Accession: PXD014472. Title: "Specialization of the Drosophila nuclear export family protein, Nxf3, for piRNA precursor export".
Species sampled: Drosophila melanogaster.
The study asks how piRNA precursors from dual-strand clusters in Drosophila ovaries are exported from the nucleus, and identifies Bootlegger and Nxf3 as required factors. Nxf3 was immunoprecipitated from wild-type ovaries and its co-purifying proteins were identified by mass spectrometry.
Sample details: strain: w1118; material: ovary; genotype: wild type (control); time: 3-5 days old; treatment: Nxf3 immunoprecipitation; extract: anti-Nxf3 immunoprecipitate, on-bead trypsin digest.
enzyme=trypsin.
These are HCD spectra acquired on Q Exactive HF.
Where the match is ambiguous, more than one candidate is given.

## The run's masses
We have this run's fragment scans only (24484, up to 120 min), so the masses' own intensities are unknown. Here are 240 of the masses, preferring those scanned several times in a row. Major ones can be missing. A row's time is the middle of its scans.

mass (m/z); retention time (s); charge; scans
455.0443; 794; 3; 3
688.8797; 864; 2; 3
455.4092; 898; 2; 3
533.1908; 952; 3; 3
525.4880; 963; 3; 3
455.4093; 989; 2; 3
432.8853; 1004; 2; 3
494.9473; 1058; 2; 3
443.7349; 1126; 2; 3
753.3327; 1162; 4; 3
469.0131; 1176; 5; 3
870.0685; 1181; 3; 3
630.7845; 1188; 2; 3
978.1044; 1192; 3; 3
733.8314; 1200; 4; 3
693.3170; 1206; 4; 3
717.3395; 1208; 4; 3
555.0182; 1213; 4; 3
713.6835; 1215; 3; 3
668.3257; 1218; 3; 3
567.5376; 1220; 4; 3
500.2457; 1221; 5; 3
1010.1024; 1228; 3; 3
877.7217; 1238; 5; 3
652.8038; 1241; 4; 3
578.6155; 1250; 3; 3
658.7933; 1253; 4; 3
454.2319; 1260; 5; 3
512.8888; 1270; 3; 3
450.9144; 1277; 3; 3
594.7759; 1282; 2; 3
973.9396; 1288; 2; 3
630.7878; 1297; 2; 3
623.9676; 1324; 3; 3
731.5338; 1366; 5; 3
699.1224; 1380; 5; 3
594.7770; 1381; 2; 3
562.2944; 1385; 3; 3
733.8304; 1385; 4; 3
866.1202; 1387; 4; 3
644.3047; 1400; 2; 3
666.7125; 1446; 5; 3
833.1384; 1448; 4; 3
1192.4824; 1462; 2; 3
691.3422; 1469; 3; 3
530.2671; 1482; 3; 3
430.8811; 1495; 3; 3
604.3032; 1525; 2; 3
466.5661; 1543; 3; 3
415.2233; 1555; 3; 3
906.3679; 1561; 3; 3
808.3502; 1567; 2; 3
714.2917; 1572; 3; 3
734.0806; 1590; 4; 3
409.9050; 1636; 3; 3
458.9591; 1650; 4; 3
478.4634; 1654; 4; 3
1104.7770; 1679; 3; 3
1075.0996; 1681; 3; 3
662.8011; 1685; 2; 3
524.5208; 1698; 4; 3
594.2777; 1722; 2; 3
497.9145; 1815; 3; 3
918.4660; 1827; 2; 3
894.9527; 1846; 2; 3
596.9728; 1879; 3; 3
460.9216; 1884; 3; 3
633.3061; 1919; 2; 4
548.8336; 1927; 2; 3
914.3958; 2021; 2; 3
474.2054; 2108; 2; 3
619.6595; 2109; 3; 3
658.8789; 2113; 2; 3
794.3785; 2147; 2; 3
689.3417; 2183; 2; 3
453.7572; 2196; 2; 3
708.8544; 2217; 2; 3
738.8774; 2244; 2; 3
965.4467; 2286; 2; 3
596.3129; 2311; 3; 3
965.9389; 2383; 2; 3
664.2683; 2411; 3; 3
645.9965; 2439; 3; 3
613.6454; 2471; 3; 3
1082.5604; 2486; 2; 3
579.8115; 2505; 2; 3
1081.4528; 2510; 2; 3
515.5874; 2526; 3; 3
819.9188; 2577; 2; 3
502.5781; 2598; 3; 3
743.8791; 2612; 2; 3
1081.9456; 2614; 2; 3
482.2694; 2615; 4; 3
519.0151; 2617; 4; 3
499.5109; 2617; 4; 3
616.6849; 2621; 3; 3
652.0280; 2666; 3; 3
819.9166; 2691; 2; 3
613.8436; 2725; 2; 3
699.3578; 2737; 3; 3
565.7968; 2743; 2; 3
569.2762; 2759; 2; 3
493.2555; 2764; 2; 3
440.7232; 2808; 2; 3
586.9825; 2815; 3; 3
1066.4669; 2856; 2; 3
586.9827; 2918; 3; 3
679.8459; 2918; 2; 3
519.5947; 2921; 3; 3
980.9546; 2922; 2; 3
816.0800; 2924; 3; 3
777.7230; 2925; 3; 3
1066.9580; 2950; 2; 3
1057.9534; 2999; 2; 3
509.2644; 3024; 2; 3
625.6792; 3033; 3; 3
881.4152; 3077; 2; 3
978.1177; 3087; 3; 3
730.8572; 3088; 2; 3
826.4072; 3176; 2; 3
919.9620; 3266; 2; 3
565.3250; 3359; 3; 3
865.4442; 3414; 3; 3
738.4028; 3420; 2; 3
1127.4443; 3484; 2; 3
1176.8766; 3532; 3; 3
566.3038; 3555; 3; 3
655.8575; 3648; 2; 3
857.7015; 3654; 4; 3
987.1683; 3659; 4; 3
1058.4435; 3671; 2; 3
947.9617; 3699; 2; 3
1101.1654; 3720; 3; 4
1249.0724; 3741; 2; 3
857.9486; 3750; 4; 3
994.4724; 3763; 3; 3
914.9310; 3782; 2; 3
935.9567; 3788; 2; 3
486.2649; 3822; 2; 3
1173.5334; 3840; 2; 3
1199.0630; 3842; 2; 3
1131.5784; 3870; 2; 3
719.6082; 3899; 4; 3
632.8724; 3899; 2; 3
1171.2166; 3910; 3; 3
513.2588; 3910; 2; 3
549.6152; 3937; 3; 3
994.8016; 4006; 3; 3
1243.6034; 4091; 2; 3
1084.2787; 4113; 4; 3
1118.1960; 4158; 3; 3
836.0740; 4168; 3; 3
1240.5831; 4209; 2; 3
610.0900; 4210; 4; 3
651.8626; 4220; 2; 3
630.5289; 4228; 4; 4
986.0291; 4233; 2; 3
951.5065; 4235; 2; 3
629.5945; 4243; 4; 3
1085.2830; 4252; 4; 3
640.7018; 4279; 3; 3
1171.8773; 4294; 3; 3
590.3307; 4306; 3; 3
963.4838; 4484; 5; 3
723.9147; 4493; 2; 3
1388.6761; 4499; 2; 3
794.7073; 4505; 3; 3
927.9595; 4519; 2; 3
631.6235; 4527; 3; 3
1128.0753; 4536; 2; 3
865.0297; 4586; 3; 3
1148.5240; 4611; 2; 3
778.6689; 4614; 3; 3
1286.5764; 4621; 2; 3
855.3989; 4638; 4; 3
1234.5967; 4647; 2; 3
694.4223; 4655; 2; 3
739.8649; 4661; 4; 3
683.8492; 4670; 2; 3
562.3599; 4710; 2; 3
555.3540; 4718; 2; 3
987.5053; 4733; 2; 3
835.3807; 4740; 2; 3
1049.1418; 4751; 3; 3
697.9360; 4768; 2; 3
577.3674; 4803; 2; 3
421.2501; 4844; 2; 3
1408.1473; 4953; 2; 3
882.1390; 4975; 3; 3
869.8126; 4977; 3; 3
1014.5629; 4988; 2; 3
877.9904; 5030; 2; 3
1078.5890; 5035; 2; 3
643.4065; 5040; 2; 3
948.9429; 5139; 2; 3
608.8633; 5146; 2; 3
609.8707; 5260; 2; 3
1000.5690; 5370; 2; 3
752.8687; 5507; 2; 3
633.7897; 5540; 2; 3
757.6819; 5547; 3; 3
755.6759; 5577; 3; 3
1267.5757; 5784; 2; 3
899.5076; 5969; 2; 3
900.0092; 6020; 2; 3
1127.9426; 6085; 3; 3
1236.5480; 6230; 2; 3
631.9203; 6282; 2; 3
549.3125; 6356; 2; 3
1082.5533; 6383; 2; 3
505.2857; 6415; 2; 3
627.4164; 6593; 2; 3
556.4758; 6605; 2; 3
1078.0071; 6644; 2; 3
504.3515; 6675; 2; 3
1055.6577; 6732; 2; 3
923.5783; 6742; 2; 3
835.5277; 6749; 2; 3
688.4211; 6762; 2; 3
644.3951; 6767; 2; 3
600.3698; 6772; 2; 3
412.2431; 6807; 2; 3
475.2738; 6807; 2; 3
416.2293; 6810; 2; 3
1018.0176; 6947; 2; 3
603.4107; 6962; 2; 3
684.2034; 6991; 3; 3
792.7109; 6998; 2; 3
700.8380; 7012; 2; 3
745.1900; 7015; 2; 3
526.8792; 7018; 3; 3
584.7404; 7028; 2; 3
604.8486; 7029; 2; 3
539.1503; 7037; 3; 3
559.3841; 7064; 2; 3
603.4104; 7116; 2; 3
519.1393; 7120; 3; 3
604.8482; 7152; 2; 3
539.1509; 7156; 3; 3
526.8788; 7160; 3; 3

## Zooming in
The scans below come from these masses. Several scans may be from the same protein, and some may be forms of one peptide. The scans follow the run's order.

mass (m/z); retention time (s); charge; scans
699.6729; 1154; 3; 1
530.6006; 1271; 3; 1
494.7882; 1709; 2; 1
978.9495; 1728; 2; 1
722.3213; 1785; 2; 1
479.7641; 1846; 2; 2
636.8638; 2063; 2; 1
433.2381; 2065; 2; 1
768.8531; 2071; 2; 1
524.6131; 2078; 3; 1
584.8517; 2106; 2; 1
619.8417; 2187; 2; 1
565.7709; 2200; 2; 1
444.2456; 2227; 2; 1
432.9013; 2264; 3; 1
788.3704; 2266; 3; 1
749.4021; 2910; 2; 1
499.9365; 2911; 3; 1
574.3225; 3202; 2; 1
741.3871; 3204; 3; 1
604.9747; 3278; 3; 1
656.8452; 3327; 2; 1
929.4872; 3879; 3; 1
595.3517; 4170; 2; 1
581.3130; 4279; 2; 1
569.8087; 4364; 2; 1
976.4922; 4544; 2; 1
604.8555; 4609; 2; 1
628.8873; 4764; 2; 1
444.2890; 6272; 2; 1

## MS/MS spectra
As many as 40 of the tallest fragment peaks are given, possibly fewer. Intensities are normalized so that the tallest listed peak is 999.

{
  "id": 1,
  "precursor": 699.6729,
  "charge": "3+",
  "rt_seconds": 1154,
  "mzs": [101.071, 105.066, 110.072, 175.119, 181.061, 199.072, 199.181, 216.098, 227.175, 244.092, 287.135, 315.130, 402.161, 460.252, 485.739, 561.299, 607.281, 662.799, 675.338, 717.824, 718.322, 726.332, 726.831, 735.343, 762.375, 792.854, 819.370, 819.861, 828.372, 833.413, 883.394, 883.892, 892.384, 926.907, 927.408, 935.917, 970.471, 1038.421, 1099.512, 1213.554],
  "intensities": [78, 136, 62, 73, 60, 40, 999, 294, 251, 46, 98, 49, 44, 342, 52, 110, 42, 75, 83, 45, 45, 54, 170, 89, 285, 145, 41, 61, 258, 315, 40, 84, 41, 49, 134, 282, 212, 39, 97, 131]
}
Candidate peptides: {"LISQADQQNEHASNTPSTR": 0.99}
From: DNA methyltransferase 1-associated protein 1 (DMAP1, Q7K3D8)
Interpreted peaks: [(199.181, "a2"), (460.252, "y4"), (833.413, "y8"), (216.098, "int. SQ"), (762.375, "y7"), (935.917, "y17++"), (828.372, "y15++"), (227.175, "b2"), (970.471, "y9"), (726.831, "y13-NH3++"), (792.854, "y14++"), (927.408, "y17-NH3++"), (1213.554, "y11"), (561.299, "y5"), (287.135, "int. SQA"), (1099.512, "y10"), (735.343, "y13++"), (883.892, "y16-NH3++"), (675.338, "y6"), (101.071, "imm. Q"), (662.799, "y12-NH3++"), (175.119, "y1"), (110.072, "imm. H"), (819.861, "y15-NH3++"), (726.332, "y13-H2O++"), (485.739, "y9++"), (315.130, "int. QAD"), (926.907, "y17-H2O++"), (244.092, "int. DQ"), (402.161, "int. SQAD"), (607.281, "y11++"), (883.394, "y16-H2O++")]

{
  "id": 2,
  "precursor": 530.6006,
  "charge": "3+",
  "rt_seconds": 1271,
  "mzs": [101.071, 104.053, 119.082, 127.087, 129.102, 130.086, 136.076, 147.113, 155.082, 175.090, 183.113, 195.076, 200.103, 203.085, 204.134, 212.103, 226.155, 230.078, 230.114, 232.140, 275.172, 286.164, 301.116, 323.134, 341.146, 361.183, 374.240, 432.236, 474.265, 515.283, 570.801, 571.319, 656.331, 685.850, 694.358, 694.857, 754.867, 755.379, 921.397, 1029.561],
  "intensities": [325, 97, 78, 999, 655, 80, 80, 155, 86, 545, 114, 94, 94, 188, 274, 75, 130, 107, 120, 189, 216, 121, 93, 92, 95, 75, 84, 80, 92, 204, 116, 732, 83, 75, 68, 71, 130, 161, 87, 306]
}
Candidate peptides: {"AMETQPSKEDVVAGK": 0.90}
From: Zinc finger protein 593 homolog (CG3224, Q9W3Y0)
Interpreted peaks: [(129.102, "y1-H2O"), (175.090, "a2"), (101.071, "imm. Q"), (1029.561, "y10"), (204.134, "y2"), (275.172, "y3"), (515.283, "y10++"), (203.085, "b2"), (147.113, "y1"), (230.114, "int. TQ"), (570.801, "y11-NH3++"), (104.053, "imm. M"), (374.240, "y4"), (130.086, "y1-NH3"), (212.103, "int. TQ-H2O"), (685.850, "y13-NH3++"), (694.857, "y13++ M+1"), (694.358, "y13++")]

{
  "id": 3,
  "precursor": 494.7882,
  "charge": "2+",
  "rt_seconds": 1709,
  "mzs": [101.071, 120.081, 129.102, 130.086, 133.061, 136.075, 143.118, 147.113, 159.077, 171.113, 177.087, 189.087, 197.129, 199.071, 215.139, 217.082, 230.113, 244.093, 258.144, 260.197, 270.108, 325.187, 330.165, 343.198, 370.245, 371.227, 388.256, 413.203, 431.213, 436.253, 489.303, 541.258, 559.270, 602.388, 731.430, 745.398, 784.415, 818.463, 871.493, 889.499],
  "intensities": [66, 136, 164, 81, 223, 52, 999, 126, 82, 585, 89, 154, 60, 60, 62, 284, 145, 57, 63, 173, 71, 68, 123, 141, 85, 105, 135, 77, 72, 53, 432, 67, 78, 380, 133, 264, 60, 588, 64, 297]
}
Candidate peptides: {"EKELTQLK": 0.90}
Interpreted peaks: [(489.303, "y4"), (602.388, "y5"), (260.197, "y2"), (129.102, "y1-H2O"), (343.198, "int. LTQ"), (388.256, "y3"), (731.430, "y6"), (147.113, "y1"), (371.227, "y3-NH3"), (370.245, "y3-H2O"), (130.086, "y1-NH3"), (325.187, "int. LTQ-H2O"), (101.071, "imm. Q"), (258.144, "b2")]

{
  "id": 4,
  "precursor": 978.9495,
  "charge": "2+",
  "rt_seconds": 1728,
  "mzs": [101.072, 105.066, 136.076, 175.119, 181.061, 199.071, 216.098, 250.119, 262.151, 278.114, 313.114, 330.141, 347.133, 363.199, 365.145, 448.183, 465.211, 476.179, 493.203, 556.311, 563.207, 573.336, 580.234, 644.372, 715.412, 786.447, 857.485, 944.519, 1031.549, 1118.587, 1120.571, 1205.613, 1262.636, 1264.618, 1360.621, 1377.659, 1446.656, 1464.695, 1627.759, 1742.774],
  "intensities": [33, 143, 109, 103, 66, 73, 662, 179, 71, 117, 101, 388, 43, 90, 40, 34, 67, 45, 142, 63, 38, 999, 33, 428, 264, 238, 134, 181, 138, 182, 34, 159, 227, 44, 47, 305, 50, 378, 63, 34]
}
Candidate peptides: {"SQNYSN(deam)GSSSSAAAAPLTSR": 0.99}
From: Protein alan shepard (shep, Q8MSV2)
Interpreted peaks: [(573.336, "y5"), (216.098, "b2"), (644.372, "y6"), (330.141, "b3"), (1464.695, "y16"), (1377.659, "y15"), (715.412, "y7"), (786.447, "y8"), (1262.636, "y14"), (1118.587, "y12"), (944.519, "y10"), (250.119, "int. NY-CO"), (1205.613, "y13"), (493.203, "b4"), (1031.549, "y11"), (857.485, "y9"), (278.114, "int. NY"), (136.076, "imm. Y"), (175.119, "y1"), (313.114, "b3-NH3"), (363.199, "y3"), (199.071, "b2-NH3"), (262.151, "y2"), (465.211, "a4"), (1627.759, "y17"), (556.311, "y5-NH3"), (476.179, "b4-NH3"), (347.133, "int. NYS-H2O"), (365.145, "int. NYS"), (563.207, "b5-NH3"), (101.072, "imm. Q"), (580.234, "b5")]

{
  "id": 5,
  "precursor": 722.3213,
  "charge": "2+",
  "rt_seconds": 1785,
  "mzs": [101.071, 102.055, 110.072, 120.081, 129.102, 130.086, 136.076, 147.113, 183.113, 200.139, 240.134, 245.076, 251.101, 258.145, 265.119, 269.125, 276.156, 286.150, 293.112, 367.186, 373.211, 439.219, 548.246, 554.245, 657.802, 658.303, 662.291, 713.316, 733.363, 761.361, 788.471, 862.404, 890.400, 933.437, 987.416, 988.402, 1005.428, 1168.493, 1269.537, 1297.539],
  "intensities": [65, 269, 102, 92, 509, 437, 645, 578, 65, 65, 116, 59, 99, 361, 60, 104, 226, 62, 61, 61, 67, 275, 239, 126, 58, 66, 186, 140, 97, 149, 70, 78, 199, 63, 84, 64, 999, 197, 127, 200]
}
Candidate peptides: {"ERFDNVEDYEK": 0.99}
From: Multifunctional protein r (r, P05990)
Interpreted peaks: [(1005.428, "b8"), (136.076, "imm. Y"), (147.113, "y1"), (129.102, "y1-H2O"), (130.086, "y1-NH3"), (258.145, "y2-H2O"), (439.219, "y3"), (102.055, "a1"), (548.246, "b4"), (276.156, "y2"), (1297.539, "b10"), (890.400, "b7"), (1168.493, "b9"), (662.291, "b5"), (761.361, "b6"), (713.316, "precursor-H2O++"), (1269.537, "a10"), (554.245, "y4"), (269.125, "b2-NH3"), (733.363, "a6"), (120.081, "imm. F"), (987.416, "b8-H2O"), (862.404, "a7"), (658.303, "y10++ M+1"), (988.402, "b8-NH3"), (286.150, "b2"), (293.112, "int. YE"), (265.119, "int. YE-CO"), (245.076, "int. ED"), (657.802, "y10++")]

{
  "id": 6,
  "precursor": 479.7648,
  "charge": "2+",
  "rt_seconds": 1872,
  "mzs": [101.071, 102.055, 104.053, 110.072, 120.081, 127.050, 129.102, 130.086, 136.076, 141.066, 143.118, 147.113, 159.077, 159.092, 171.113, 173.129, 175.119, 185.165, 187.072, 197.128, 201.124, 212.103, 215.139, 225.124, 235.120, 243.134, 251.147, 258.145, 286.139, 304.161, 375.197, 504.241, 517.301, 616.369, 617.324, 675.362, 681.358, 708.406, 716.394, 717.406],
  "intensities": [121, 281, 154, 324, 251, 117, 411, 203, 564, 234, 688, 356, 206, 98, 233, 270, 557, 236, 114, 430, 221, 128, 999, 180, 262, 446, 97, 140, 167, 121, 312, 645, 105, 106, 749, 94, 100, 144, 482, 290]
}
Candidate peptides: {"ELVIEAER": 0.99}
From: Eukaryotic translation initiation factor 5 (eIF5, Q9VXK6)
Interpreted peaks: [(215.139, "a2"), (617.324, "y5"), (504.241, "y4"), (175.119, "y1"), (716.394, "y6"), (243.134, "b2"), (375.197, "y3"), (102.055, "a1"), (225.124, "b2-H2O"), (304.161, "y2")]

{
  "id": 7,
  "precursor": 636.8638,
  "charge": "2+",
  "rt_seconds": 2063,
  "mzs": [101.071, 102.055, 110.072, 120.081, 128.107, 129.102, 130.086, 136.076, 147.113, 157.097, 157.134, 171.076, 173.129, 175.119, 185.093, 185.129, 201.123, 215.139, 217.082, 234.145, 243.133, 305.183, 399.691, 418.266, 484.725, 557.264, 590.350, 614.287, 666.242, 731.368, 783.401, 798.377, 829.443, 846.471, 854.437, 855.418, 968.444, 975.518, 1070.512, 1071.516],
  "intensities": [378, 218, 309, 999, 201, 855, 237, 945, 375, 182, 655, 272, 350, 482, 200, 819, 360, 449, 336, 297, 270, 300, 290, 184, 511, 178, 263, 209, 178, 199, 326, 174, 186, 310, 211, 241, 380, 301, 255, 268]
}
Candidate peptides: {"LALEQQTALASK": 0.99}
From: Proteasome-associated protein ECM29 homolog (CG8858, Q9V677)
Interpreted peaks: [(129.102, "y1-H2O"), (185.129, "b2"), (157.134, "a2"), (101.071, "imm. Q"), (147.113, "y1"), (846.471, "y8"), (975.518, "y9"), (305.183, "y3"), (234.145, "y2"), (590.350, "y6"), (130.086, "y1-NH3"), (102.055, "imm. E"), (829.443, "y8-NH3"), (418.266, "y4")]

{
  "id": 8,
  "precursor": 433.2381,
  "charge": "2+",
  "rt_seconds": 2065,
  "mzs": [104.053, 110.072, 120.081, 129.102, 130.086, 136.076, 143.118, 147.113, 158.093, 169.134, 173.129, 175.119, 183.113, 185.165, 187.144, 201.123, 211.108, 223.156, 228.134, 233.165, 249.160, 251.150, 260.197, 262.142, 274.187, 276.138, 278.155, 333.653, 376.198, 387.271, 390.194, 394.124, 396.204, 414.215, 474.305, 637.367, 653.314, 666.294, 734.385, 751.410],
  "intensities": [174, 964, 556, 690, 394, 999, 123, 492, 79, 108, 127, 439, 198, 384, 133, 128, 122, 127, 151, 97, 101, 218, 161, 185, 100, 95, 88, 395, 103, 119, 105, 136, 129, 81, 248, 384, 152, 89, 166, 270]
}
Candidate peptides: {"VIDDYLK": 0.90}
From: FI20725p1 (CG15293-RA, I7CDY4)
Interpreted peaks: [(136.076, "imm. Y"), (129.102, "y1-H2O"), (147.113, "y1"), (130.086, "y1-NH3"), (185.165, "a2"), (260.197, "y2"), (653.314, "y5"), (394.124, "int. DDY")]
Another precursor seems to contribute: LNYSLVR (2+), giving y1 175.119, b2 228.134, y2 274.187, y3 387.271, y4 474.305, y5 637.367, y6 751.410

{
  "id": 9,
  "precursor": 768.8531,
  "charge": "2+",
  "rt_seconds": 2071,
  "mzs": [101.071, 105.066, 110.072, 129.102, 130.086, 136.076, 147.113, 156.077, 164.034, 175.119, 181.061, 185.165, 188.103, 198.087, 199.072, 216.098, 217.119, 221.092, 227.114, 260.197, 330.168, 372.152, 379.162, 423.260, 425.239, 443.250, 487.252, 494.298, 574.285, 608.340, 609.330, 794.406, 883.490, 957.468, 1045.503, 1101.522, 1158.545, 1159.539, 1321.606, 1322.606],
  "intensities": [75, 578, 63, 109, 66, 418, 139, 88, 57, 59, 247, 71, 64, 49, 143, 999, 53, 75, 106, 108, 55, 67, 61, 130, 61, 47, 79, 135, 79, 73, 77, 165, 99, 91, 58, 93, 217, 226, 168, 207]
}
Candidate peptides: {"SQYGGSYGENAYLK": 0.99}
From: Chorion protein S16 (Cp16, P22977)
Interpreted peaks: [(216.098, "b2"), (136.076, "imm. Y"), (1159.539, "y11 M+1"), (1158.545, "y11"), (1322.606, "y12 M+1"), (1321.606, "y12"), (794.406, "y7"), (199.072, "b2-NH3"), (147.113, "y1"), (494.298, "y4"), (423.260, "y3"), (129.102, "y1-H2O"), (260.197, "y2"), (1101.522, "y10"), (957.468, "y8"), (221.092, "int. YG"), (101.071, "imm. Q"), (608.340, "y5"), (372.152, "int. GENA"), (130.086, "y1-NH3"), (188.103, "a2"), (379.162, "b3"), (198.087, "b2-H2O")]

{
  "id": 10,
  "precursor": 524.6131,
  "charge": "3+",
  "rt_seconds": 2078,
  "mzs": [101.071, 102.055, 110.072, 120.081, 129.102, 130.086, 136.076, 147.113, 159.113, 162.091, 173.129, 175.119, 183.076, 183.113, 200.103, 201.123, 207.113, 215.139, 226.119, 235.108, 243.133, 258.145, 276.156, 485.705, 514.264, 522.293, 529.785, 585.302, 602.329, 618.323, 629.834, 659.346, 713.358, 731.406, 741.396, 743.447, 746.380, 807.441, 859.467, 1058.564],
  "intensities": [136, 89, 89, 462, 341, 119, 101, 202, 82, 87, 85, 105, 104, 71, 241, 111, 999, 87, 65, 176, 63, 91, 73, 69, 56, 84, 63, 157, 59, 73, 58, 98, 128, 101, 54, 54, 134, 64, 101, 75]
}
Candidate peptides: {"DREIAQLSGGELQR": 0.99}
From: Protein Pixie (pix, Q9VSS1)
Interpreted peaks: [(585.302, "b5"), (101.071, "imm. Q"), (746.380, "y7"), (713.358, "b6"), (175.119, "y1"), (859.467, "y8"), (659.346, "y6"), (102.055, "imm. E"), (1058.564, "y10"), (529.785, "y10++"), (602.329, "y5"), (514.264, "b4")]

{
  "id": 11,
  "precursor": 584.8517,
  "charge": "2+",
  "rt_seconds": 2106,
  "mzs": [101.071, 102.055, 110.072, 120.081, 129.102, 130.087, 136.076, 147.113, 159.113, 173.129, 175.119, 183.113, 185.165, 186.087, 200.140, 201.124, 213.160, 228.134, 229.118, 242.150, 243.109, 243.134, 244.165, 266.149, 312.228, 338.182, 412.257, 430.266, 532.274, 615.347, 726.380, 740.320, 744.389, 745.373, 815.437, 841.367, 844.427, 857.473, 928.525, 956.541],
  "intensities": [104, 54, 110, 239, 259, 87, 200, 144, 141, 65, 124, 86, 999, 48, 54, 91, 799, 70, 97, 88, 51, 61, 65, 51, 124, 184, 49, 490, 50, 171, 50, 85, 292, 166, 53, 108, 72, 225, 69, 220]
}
Candidate peptides: {"VIVIEGQPSVK": 0.99}
From: Protein Pixie (pix, Q9VSS1)
Interpreted peaks: [(185.165, "a2"), (213.160, "b2"), (430.266, "y4"), (744.389, "y7"), (129.102, "y1-H2O"), (857.473, "y8"), (956.541, "y9"), (615.347, "y6"), (147.113, "y1"), (312.228, "b3"), (101.071, "imm. Q"), (130.087, "y1-NH3"), (243.134, "int. IE"), (102.055, "imm. E"), (726.380, "y7-H2O"), (412.257, "y4-H2O"), (186.087, "int. GQ")]

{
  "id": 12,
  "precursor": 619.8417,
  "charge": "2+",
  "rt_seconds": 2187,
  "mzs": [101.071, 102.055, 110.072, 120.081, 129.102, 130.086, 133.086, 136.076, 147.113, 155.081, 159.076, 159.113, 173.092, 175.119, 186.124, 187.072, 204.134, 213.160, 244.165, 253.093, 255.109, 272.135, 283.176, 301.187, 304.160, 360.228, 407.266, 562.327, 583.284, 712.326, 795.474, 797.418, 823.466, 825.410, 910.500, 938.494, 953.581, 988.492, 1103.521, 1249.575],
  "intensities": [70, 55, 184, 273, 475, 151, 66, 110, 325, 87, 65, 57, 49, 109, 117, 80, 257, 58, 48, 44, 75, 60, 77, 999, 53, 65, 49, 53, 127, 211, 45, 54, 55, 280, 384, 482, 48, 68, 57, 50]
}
Candidate peptides: {"DRPVDELLPGK": 0.99}
From: Multifunctional protein r (r, P05990)
Interpreted peaks: [(301.187, "y3"), (938.494, "b8"), (129.102, "y1-H2O"), (910.500, "a8"), (147.113, "y1"), (825.410, "b7"), (204.134, "y2"), (712.326, "b6"), (130.086, "y1-NH3"), (583.284, "b5"), (186.124, "y2-H2O"), (155.081, "int. PG"), (283.176, "y3-H2O"), (255.109, "b2-NH3"), (272.135, "b2"), (102.055, "imm. E"), (797.418, "a7"), (562.327, "y10++")]

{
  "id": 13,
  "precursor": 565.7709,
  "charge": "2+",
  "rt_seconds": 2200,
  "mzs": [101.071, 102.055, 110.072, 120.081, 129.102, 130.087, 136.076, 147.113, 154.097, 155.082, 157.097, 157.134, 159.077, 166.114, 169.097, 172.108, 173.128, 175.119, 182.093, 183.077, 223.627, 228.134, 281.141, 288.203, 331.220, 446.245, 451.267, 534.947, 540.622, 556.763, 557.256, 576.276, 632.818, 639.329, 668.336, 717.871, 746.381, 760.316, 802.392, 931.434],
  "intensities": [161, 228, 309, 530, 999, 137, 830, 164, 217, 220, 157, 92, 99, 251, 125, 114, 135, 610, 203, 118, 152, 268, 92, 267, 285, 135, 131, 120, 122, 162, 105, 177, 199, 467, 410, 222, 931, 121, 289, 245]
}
Candidate peptides: {"QAEYGMYIR": 0.99}
From: Multifunctional protein r (r, P05990)
Interpreted peaks: [(136.076, "imm. Y"), (175.119, "y1"), (639.329, "y5"), (802.392, "y6"), (288.203, "y2"), (931.434, "y7"), (102.055, "imm. E"), (182.093, "b2-H2O"), (556.763, "precursor-H2O++"), (101.071, "a1"), (451.267, "y3"), (183.077, "b2-NH3"), (172.108, "a2"), (557.256, "precursor-NH3++")]

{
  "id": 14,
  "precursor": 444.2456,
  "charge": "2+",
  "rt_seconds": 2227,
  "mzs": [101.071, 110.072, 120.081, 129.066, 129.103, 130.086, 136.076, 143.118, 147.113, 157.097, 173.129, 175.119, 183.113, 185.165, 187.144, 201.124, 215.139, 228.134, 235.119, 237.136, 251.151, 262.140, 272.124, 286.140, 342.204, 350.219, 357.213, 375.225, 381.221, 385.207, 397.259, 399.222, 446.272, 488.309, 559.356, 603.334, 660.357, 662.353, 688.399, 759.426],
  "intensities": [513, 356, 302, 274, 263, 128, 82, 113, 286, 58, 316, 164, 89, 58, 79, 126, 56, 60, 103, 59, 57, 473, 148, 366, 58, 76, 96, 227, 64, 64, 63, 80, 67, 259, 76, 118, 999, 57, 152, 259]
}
Candidate peptides: {"GAVGDLLDK": 0.99}
From: Protein Pixie (pix, Q9VSS1)
Interpreted peaks: [(660.357, "y6"), (101.071, "a2"), (262.140, "y2"), (286.140, "int. GDL"), (147.113, "y1"), (129.066, "b2"), (129.103, "y1-H2O"), (759.426, "y7"), (488.309, "y4"), (375.225, "y3"), (272.124, "int. VGD"), (130.086, "y1-NH3"), (603.334, "y5"), (357.213, "y3-H2O"), (399.222, "int. GDLL"), (385.207, "int. VGDL"), (228.134, "b3"), (342.204, "int. DLL"), (157.097, "int. VG")]

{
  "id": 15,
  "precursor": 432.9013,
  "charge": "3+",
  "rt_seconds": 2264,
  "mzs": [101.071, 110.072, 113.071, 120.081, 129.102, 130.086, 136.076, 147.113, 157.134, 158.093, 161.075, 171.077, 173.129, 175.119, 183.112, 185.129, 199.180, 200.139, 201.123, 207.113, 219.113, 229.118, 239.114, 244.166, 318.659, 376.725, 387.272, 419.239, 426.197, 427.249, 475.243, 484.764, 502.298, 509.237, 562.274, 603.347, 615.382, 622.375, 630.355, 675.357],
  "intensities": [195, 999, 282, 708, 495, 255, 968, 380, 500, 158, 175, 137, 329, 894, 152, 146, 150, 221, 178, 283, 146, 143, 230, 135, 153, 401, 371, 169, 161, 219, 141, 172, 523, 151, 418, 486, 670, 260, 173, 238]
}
Candidate peptides: {"QSIDTHLDLVR": 0.99}
From: Reticulon-like protein (Rtnl1, E1JHT6)
Interpreted peaks: [(110.072, "imm. H"), (175.119, "y1"), (615.382, "y5"), (502.298, "y4"), (376.725, "y6++"), (387.272, "y3"), (427.249, "y7++"), (101.071, "a1"), (484.764, "y8++"), (426.197, "b4-H2O"), (158.093, "y1-NH3")]

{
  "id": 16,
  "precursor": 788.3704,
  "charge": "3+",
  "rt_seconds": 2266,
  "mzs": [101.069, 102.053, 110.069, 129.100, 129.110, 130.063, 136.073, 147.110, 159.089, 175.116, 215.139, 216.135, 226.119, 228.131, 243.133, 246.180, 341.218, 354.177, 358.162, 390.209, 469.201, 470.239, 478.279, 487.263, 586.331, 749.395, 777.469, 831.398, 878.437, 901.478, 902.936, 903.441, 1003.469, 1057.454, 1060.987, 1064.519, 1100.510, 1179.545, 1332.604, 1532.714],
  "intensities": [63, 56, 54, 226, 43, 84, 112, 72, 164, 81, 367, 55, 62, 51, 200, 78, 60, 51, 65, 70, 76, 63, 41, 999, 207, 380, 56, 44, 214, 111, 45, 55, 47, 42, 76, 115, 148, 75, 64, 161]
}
Candidate peptides: {"LEDNSGSKPQQDWEYVPSAGR": 0.99}
From: FI20725p1 (CG15293-RA, I7CDY4)
Interpreted peaks: [(487.263, "y5"), (749.395, "y7"), (215.139, "a2"), (878.437, "y8"), (586.331, "y6"), (243.133, "b2"), (1532.714, "y13"), (1064.519, "y9"), (1060.987, "y19++"), (1179.545, "y10"), (390.209, "y4"), (358.162, "b3"), (470.239, "y5-NH3"), (226.119, "int. PQ"), (216.135, "int. SK"), (903.441, "y16++ M+1"), (354.177, "int. PQQ"), (1003.469, "y18++"), (902.936, "y16++")]

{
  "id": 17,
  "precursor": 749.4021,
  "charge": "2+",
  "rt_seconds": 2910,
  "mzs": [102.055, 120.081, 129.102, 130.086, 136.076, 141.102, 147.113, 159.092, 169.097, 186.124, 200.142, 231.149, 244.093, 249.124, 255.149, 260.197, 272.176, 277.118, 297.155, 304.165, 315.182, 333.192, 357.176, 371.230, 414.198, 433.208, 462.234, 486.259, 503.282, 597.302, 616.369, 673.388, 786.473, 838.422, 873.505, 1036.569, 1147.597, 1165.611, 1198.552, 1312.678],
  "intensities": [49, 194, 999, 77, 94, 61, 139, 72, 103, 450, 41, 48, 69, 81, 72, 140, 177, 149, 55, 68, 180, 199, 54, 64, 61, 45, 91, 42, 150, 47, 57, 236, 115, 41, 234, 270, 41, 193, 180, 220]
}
Candidate peptides: {"GKFEYSLGLNELK": 0.99}
From: MIP17260p (Prip, D3DMU9)
Interpreted peaks: [(129.102, "y1-H2O"), (186.124, "b2"), (1036.569, "y9"), (673.388, "y6"), (873.505, "y8"), (1312.678, "y11"), (333.192, "b3"), (120.081, "imm. F"), (1165.611, "y10"), (315.182, "b3-H2O"), (503.282, "y4"), (277.118, "int. FE"), (260.197, "y2"), (147.113, "y1"), (786.473, "y7"), (169.097, "b2-NH3"), (136.076, "imm. Y"), (462.234, "b4"), (249.124, "int. FE-CO"), (130.086, "y1-NH3"), (244.093, "int. NE"), (371.230, "y3-H2O"), (414.198, "int. GLNE"), (616.369, "y5"), (357.176, "int. LNE"), (102.055, "imm. E"), (433.208, "b8-NH3++"), (486.259, "y4-NH3"), (1147.597, "y10-H2O")]

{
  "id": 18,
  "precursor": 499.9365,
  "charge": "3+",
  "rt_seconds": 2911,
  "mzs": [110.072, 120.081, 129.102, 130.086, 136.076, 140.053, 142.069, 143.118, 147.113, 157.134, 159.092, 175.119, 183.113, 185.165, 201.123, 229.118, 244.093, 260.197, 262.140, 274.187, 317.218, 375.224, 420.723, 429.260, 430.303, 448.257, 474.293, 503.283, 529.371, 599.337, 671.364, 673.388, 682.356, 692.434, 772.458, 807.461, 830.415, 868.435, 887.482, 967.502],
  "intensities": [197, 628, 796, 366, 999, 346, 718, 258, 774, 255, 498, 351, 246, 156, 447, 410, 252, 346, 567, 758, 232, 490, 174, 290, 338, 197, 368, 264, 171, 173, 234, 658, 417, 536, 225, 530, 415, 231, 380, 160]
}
The same neutral mass as scan 17, in a different charge state and at about the same time. The peaks in common include scan 17's y1, y2, y4 and y6.
Candidate peptides: {"GKFEYSLGLNELK": 0.90}
From: MIP17260p (Prip, D3DMU9)
Interpreted peaks: [(136.076, "imm. Y"), (129.102, "y1-H2O"), (147.113, "y1"), (673.388, "y6"), (120.081, "imm. F"), (130.086, "y1-NH3"), (260.197, "y2"), (503.283, "y4"), (599.337, "y5-NH3")]

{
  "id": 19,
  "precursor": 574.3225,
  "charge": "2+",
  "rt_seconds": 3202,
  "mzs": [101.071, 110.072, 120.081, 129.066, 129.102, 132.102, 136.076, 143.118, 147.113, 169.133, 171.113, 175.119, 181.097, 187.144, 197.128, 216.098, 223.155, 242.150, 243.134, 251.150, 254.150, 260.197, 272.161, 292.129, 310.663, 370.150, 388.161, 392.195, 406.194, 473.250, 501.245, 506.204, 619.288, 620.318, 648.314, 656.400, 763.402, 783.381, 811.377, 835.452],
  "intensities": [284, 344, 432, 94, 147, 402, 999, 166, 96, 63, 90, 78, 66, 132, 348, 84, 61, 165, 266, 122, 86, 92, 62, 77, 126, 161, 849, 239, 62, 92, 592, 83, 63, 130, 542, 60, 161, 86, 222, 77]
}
Candidate peptides: {"GLTITMVGDLK": 0.80}
From: Multifunctional protein r (r, P05990), if the peptide is right
Interpreted peaks: [(143.118, "a2"), (763.402, "y7"), (129.102, "y1-H2O"), (147.113, "y1"), (260.197, "y2"), (171.113, "b2"), (254.150, "b3-H2O"), (272.161, "b3")]

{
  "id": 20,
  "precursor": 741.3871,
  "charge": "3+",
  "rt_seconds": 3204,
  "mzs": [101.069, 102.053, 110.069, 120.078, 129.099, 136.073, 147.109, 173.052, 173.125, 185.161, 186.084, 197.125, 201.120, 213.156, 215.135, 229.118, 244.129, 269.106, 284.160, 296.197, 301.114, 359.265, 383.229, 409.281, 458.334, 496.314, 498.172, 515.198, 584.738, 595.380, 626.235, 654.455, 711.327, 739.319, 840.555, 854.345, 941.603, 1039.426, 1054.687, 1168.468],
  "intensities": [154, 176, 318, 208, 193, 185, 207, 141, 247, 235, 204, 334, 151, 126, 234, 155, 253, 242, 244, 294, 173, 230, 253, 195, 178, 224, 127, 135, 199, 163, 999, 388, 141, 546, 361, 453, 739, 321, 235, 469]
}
Candidate peptides: {"HMDGGQIDGQEITVSPVVLVK": 0.99}
From: LD23870p (RnpS1, Q9VHC0)
Interpreted peaks: [(626.235, "b6"), (941.603, "y9"), (739.319, "b7"), (1168.468, "b11"), (854.345, "b8"), (654.455, "y6"), (840.555, "y8"), (1039.426, "b10"), (296.197, "int. PVV"), (383.229, "int. VSPV"), (284.160, "int. VSP"), (269.106, "b2"), (1054.687, "y10"), (359.265, "y3"), (584.738, "b11++"), (409.281, "int. PVVL"), (458.334, "y4"), (301.114, "int. DGQ"), (229.118, "int. ID"), (711.327, "a7"), (498.172, "b5")]

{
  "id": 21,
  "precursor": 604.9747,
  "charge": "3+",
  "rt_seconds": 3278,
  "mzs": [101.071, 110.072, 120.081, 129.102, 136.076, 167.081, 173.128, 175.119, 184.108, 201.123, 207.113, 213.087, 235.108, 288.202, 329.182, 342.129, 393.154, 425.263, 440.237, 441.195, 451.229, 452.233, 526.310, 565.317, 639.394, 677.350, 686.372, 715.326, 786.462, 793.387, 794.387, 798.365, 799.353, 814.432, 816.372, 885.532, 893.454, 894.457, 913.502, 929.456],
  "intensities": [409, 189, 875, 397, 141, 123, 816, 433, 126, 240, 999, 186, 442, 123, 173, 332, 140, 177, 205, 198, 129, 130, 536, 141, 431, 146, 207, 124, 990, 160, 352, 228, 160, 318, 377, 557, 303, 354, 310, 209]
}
Candidate peptides: {"SLQMPDEVVQFVHQR": 0.99}
From: Multifunctional protein r (r, P05990)
Interpreted peaks: [(120.081, "imm. F"), (173.128, "a2"), (175.119, "y1"), (101.071, "imm. Q"), (342.129, "int. PDE"), (814.432, "y6"), (913.502, "y7"), (201.123, "b2"), (686.372, "y5"), (440.237, "y3"), (441.195, "int. PDEV"), (110.072, "imm. H"), (329.182, "b3"), (677.350, "y11++")]

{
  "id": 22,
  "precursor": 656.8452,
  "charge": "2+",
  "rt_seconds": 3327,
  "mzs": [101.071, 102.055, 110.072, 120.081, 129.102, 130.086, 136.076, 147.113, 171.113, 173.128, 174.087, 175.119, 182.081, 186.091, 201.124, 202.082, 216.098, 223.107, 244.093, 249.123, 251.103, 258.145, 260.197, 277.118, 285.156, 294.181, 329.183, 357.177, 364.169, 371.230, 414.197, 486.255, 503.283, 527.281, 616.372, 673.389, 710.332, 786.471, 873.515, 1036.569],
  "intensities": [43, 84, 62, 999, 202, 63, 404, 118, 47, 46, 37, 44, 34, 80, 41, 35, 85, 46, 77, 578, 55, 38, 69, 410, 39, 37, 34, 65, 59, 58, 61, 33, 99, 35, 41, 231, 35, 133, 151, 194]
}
Compared with scan 18, the neutral mass is about 185.11 Da lighter. The peaks in common include that scan's y1, y2, y4 and y6.
Candidate peptides: {"FEYSLGLNELK": 0.99}
From: MIP17260p (Prip, D3DMU9)
Interpreted peaks: [(120.081, "imm. F"), (249.123, "a2"), (277.118, "b2"), (136.076, "imm. Y"), (673.389, "y6"), (129.102, "y1-H2O"), (1036.569, "y9"), (786.471, "y7"), (147.113, "y1"), (503.283, "y4"), (216.098, "int. NE-CO"), (102.055, "imm. E"), (244.093, "int. NE"), (260.197, "y2"), (357.177, "int. LNE"), (130.086, "y1-NH3"), (414.197, "int. GLNE"), (371.230, "y3-H2O"), (251.103, "int. YS"), (171.113, "int. LG"), (223.107, "int. YS-CO"), (173.128, "int. SL-CO"), (616.372, "y5"), (201.124, "int. SL"), (285.156, "int. GLN"), (258.145, "int. SLG"), (486.255, "y4-NH3")]

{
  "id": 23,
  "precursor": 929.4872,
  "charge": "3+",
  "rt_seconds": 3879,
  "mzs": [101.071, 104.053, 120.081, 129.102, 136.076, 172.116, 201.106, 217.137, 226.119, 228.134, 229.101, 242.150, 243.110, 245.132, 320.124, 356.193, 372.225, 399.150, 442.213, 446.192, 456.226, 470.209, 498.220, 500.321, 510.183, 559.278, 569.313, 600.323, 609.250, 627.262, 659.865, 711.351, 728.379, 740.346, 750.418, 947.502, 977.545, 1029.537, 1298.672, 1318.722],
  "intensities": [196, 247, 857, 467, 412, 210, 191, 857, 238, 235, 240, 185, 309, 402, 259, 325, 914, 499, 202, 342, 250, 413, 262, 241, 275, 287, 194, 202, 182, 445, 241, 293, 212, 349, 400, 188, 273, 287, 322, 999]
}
Candidate peptides: {"MLAGNLQPDGEVELPMLNISYKPQK picked at isotope +1": 0.90}
From: Protein Pixie (pix, Q9VSS1)
Interpreted peaks: [(1318.722, "y11"), (372.225, "y3"), (217.137, "a2"), (399.150, "int. PDGE"), (129.102, "y1-H2O"), (627.262, "int. PDGEVE"), (470.209, "b5-NH3"), (136.076, "imm. Y"), (245.132, "b2"), (750.418, "y6"), (356.193, "int. NLQ"), (243.110, "int. AGN"), (711.351, "b7-NH3"), (1029.537, "y18++"), (977.545, "y8"), (498.220, "int. PDGEV"), (456.226, "int. PMLN"), (104.053, "imm. M"), (659.865, "y11++"), (500.321, "y4"), (229.101, "int. PM"), (226.119, "int. QP"), (228.134, "int. NL"), (728.379, "b7"), (600.323, "b6"), (101.071, "imm. Q"), (569.313, "int. PMLNI"), (201.106, "int. PM-CO"), (242.150, "y4-NH3++")]

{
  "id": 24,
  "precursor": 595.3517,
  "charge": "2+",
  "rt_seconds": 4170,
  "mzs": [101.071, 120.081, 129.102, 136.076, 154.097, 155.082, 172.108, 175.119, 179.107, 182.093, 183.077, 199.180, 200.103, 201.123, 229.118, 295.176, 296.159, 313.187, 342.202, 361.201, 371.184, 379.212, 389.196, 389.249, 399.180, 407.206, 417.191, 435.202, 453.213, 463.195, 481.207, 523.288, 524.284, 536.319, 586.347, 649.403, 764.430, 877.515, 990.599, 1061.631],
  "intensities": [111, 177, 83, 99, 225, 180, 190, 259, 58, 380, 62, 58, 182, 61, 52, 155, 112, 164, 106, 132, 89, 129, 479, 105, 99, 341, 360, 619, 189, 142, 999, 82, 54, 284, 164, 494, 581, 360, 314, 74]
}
Candidate peptides: {"QALLDIFTIR": 0.99}
From: Multifunctional protein r (r, P05990)
Interpreted peaks: [(764.430, "y6"), (649.403, "y5"), (182.093, "b2-H2O"), (877.515, "y7"), (990.599, "y8"), (536.319, "y4"), (175.119, "y1"), (172.108, "a2"), (200.103, "b2"), (120.081, "imm. F"), (586.347, "precursor-H2O++"), (313.187, "b3"), (295.176, "b3-H2O"), (296.159, "b3-NH3"), (101.071, "a1"), (342.202, "int. LLD"), (389.249, "y3"), (523.288, "b5-H2O"), (1061.631, "y9"), (183.077, "b2-NH3"), (201.123, "int. LD-CO"), (229.118, "int. LD")]

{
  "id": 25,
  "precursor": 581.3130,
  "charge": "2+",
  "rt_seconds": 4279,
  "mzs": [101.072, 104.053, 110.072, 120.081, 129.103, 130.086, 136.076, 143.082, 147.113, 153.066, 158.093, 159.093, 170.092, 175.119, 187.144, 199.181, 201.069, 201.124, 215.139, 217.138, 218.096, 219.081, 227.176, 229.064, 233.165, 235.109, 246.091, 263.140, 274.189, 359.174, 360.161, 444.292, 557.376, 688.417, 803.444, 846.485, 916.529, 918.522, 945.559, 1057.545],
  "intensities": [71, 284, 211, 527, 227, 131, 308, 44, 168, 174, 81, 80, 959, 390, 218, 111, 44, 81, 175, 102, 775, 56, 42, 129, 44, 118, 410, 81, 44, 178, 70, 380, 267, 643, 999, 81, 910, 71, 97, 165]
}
Candidate peptides: {"NMLDMLGLVR": 0.99}
From: Relative of woc, isoform C (row, A0A0B4KER0)
Interpreted peaks: [(803.444, "y7"), (916.529, "y8"), (218.096, "a2"), (688.417, "y6"), (246.091, "b2"), (175.119, "y1"), (444.292, "y4"), (104.053, "imm. M"), (557.376, "y5"), (359.174, "b3"), (229.064, "b2-NH3"), (158.093, "y1-NH3"), (360.161, "int. MLD"), (274.189, "y2")]

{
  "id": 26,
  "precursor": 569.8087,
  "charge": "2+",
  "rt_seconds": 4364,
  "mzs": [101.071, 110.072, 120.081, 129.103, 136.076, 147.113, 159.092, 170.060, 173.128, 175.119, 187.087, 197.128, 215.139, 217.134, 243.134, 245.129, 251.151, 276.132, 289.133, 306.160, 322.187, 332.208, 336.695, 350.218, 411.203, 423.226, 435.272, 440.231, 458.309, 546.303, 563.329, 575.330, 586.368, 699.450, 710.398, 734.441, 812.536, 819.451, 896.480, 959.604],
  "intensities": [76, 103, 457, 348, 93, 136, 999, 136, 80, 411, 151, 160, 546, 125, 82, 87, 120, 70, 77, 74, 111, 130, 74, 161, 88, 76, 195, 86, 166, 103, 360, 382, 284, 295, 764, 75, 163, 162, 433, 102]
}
Candidate peptides: {"ELWFQLFR": 0.99}
From: Proteasome-associated protein ECM29 homolog (CG8858, Q9V677)
Interpreted peaks: [(159.092, "imm. W"), (710.398, "y5"), (215.139, "a2"), (120.081, "imm. F"), (896.480, "y6"), (175.119, "y1"), (563.329, "y4"), (435.272, "y3"), (322.187, "y2"), (546.303, "y4-NH3"), (411.203, "b3-H2O"), (440.231, "y6-NH3++"), (243.134, "b2"), (101.071, "imm. Q"), (276.132, "int. FQ")]

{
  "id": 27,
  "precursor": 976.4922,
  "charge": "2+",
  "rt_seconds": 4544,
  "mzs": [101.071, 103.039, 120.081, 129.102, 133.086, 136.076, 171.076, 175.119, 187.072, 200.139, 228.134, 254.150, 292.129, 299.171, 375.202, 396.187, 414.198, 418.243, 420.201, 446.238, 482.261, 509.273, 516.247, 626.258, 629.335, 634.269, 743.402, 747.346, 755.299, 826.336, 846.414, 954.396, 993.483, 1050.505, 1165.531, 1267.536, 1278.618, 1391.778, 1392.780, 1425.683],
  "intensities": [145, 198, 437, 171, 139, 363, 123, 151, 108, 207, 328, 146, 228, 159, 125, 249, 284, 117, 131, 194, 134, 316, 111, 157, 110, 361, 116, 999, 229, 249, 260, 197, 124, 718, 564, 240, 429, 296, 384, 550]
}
Candidate peptides: {"EGINIFLDGFVPTENMR": 0.90}
From: Protein Pixie (pix, Q9VSS1)
Interpreted peaks: [(747.346, "y6"), (1050.505, "y9"), (1165.531, "y10"), (1425.683, "y12"), (120.081, "imm. F"), (1278.618, "y11"), (228.134, "int. IN"), (509.273, "b5-H2O"), (414.198, "b4"), (846.414, "y7"), (396.187, "b4-H2O"), (200.139, "int. IN-CO"), (175.119, "y1"), (420.201, "y3"), (375.202, "int. NIF"), (993.483, "y8"), (187.072, "b2")]

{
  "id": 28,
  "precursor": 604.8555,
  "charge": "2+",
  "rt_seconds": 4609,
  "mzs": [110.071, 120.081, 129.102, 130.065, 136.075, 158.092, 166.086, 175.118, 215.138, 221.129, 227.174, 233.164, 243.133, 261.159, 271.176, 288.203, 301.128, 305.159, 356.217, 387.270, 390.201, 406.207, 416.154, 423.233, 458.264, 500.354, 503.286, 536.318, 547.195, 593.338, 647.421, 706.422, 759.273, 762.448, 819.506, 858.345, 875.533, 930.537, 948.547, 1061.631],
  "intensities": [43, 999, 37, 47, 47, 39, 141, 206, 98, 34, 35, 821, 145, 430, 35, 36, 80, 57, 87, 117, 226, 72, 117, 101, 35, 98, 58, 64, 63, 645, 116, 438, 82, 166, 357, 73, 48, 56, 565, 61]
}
Candidate peptides: {"FLELLGITFR": 0.99}
From: Protein Pixie (pix, Q9VSS1)
Interpreted peaks: [(120.081, "imm. F"), (233.164, "a2"), (593.338, "y5"), (948.547, "y8"), (706.422, "y6"), (261.159, "b2"), (819.506, "y7"), (390.201, "b3"), (175.118, "y1"), (243.133, "int. LE"), (423.233, "y3"), (215.138, "int. IT"), (356.217, "int. LEL"), (406.207, "y3-NH3"), (536.318, "y4"), (1061.631, "y9"), (503.286, "b4"), (305.159, "y2-NH3"), (930.537, "y8-H2O"), (158.092, "y1-NH3"), (227.174, "int. LL")]

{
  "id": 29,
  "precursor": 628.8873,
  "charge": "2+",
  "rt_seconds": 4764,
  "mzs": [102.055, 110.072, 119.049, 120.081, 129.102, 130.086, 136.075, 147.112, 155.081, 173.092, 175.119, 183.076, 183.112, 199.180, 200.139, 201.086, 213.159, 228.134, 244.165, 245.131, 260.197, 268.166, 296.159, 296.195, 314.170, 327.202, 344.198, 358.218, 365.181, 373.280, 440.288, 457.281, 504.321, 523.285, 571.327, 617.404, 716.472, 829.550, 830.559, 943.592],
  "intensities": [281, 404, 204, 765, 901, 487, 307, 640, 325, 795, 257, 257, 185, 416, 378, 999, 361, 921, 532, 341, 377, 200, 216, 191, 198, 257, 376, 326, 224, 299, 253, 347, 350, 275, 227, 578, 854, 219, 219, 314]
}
Candidate peptides: {"EALNIVLMLIK": 0.99}
From: Proteasome-associated protein ECM29 homolog (CG8858, Q9V677)
Interpreted peaks: [(201.086, "b2"), (228.134, "int. LN"), (129.102, "y1-H2O"), (716.472, "y6"), (173.092, "a2"), (147.112, "y1"), (617.404, "y5"), (130.086, "y1-NH3"), (200.139, "int. LN-CO"), (260.197, "y2"), (344.198, "int. VLM"), (213.159, "int. IV"), (504.321, "y4"), (457.281, "int. IVLM"), (245.131, "int. LM"), (943.592, "y8"), (373.280, "y3"), (102.055, "a1"), (523.285, "b5-H2O"), (183.076, "b2-H2O"), (327.202, "int. NIV"), (440.288, "int. LNIV"), (830.559, "y7 M+1"), (829.550, "y7"), (296.159, "b3-H2O"), (314.170, "b3")]

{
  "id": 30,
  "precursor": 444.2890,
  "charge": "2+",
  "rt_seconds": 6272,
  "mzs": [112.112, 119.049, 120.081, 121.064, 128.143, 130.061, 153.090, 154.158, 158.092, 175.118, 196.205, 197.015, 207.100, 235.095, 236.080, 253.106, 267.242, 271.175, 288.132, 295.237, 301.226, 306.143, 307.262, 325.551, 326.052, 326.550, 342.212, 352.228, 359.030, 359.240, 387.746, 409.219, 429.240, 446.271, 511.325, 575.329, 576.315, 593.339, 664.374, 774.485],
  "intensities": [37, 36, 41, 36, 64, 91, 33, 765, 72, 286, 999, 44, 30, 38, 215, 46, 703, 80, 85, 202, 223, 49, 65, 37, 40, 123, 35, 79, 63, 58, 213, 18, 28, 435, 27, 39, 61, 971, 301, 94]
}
Candidate peptides: unassigned

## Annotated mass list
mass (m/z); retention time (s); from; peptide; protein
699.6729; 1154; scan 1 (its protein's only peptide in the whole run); LISQADQQNEHASNTPSTR; DMAP1 (rests on one peptide)
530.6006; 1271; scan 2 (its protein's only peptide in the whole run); AMETQPSKEDVVAGK; CG3224 (rests on one peptide)
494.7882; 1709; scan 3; EKELTQLK; -
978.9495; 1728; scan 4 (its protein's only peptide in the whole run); SQNYSN(deam)GSSSSAAAAPLTSR; shep (rests on one peptide)
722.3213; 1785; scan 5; ERFDNVEDYEK; r
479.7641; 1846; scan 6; ELVIEAER; eIF5
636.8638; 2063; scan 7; LALEQQTALASK; CG8858
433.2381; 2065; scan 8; VIDDYLK; FI20725p1 (I7CDY4)
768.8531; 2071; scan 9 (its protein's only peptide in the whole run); SQYGGSYGENAYLK; Cp16 (rests on one peptide)
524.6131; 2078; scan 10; DREIAQLSGGELQR; pix
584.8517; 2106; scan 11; VIVIEGQPSVK; pix
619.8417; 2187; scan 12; DRPVDELLPGK; r
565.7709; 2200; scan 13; QAEYGMYIR; r
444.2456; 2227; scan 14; GAVGDLLDK; pix
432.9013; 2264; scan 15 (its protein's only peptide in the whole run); QSIDTHLDLVR; Rtnl1 (rests on one peptide)
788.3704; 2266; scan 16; LEDNSGSKPQQDWEYVPSAGR; FI20725p1 (I7CDY4)
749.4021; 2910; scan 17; GKFEYSLGLNELK; Prip
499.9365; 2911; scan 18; GKFEYSLGLNELK; Prip
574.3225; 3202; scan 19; GLTITMVGDLK (uncertain); r, if the peptide is right
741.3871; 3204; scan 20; HMDGGQIDGQEITVSPVVLVK; RnpS1
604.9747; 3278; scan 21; SLQMPDEVVQFVHQR; r
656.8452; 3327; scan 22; FEYSLGLNELK; Prip
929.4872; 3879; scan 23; MLAGNLQPDGEVELPMLNISYKPQK picked at isotope +1; pix
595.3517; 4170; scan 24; QALLDIFTIR; r
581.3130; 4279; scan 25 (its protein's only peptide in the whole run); NMLDMLGLVR; row (rests on one peptide)
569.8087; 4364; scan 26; ELWFQLFR; CG8858
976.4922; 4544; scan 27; EGINIFLDGFVPTENMR; pix
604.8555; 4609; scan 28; FLELLGITFR; pix
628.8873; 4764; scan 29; EALNIVLMLIK; CG8858
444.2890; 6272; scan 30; unassigned; -

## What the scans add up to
- Scans 5, 12, 13, 21 and 24: 5 peptides of Multifunctional protein r (r, P05990). These scans cover residues 1948-1958, 2050-2059, 2103-2117, 2145-2155 and 2201-2209 of its 2224 residues. Scan 19 may belong here too.
- Scans 7, 26 and 29: 3 peptides of Proteasome-associated protein ECM29 homolog (CG8858, Q9V677). These scans cover residues 106-117, 1226-1233 and 1827-1837 of its 1890 residues.
- Scans 8 and 16: 2 peptides of FI20725p1 (CG15293-RA, I7CDY4). These scans cover residues 110-130 and 289-295 of its 346 residues.
- Scans 10, 11, 14, 23, 27 and 28: 6 peptides of Protein Pixie (pix, Q9VSS1). These scans cover residues 190-198, 219-232, 315-331, 399-423, 540-550 and 566-575 of its 611 residues.
- Scans 17, 18 and 22: 2 peptides of MIP17260p (Prip, D3DMU9). These scans cover residues 2-14 of its 270 residues.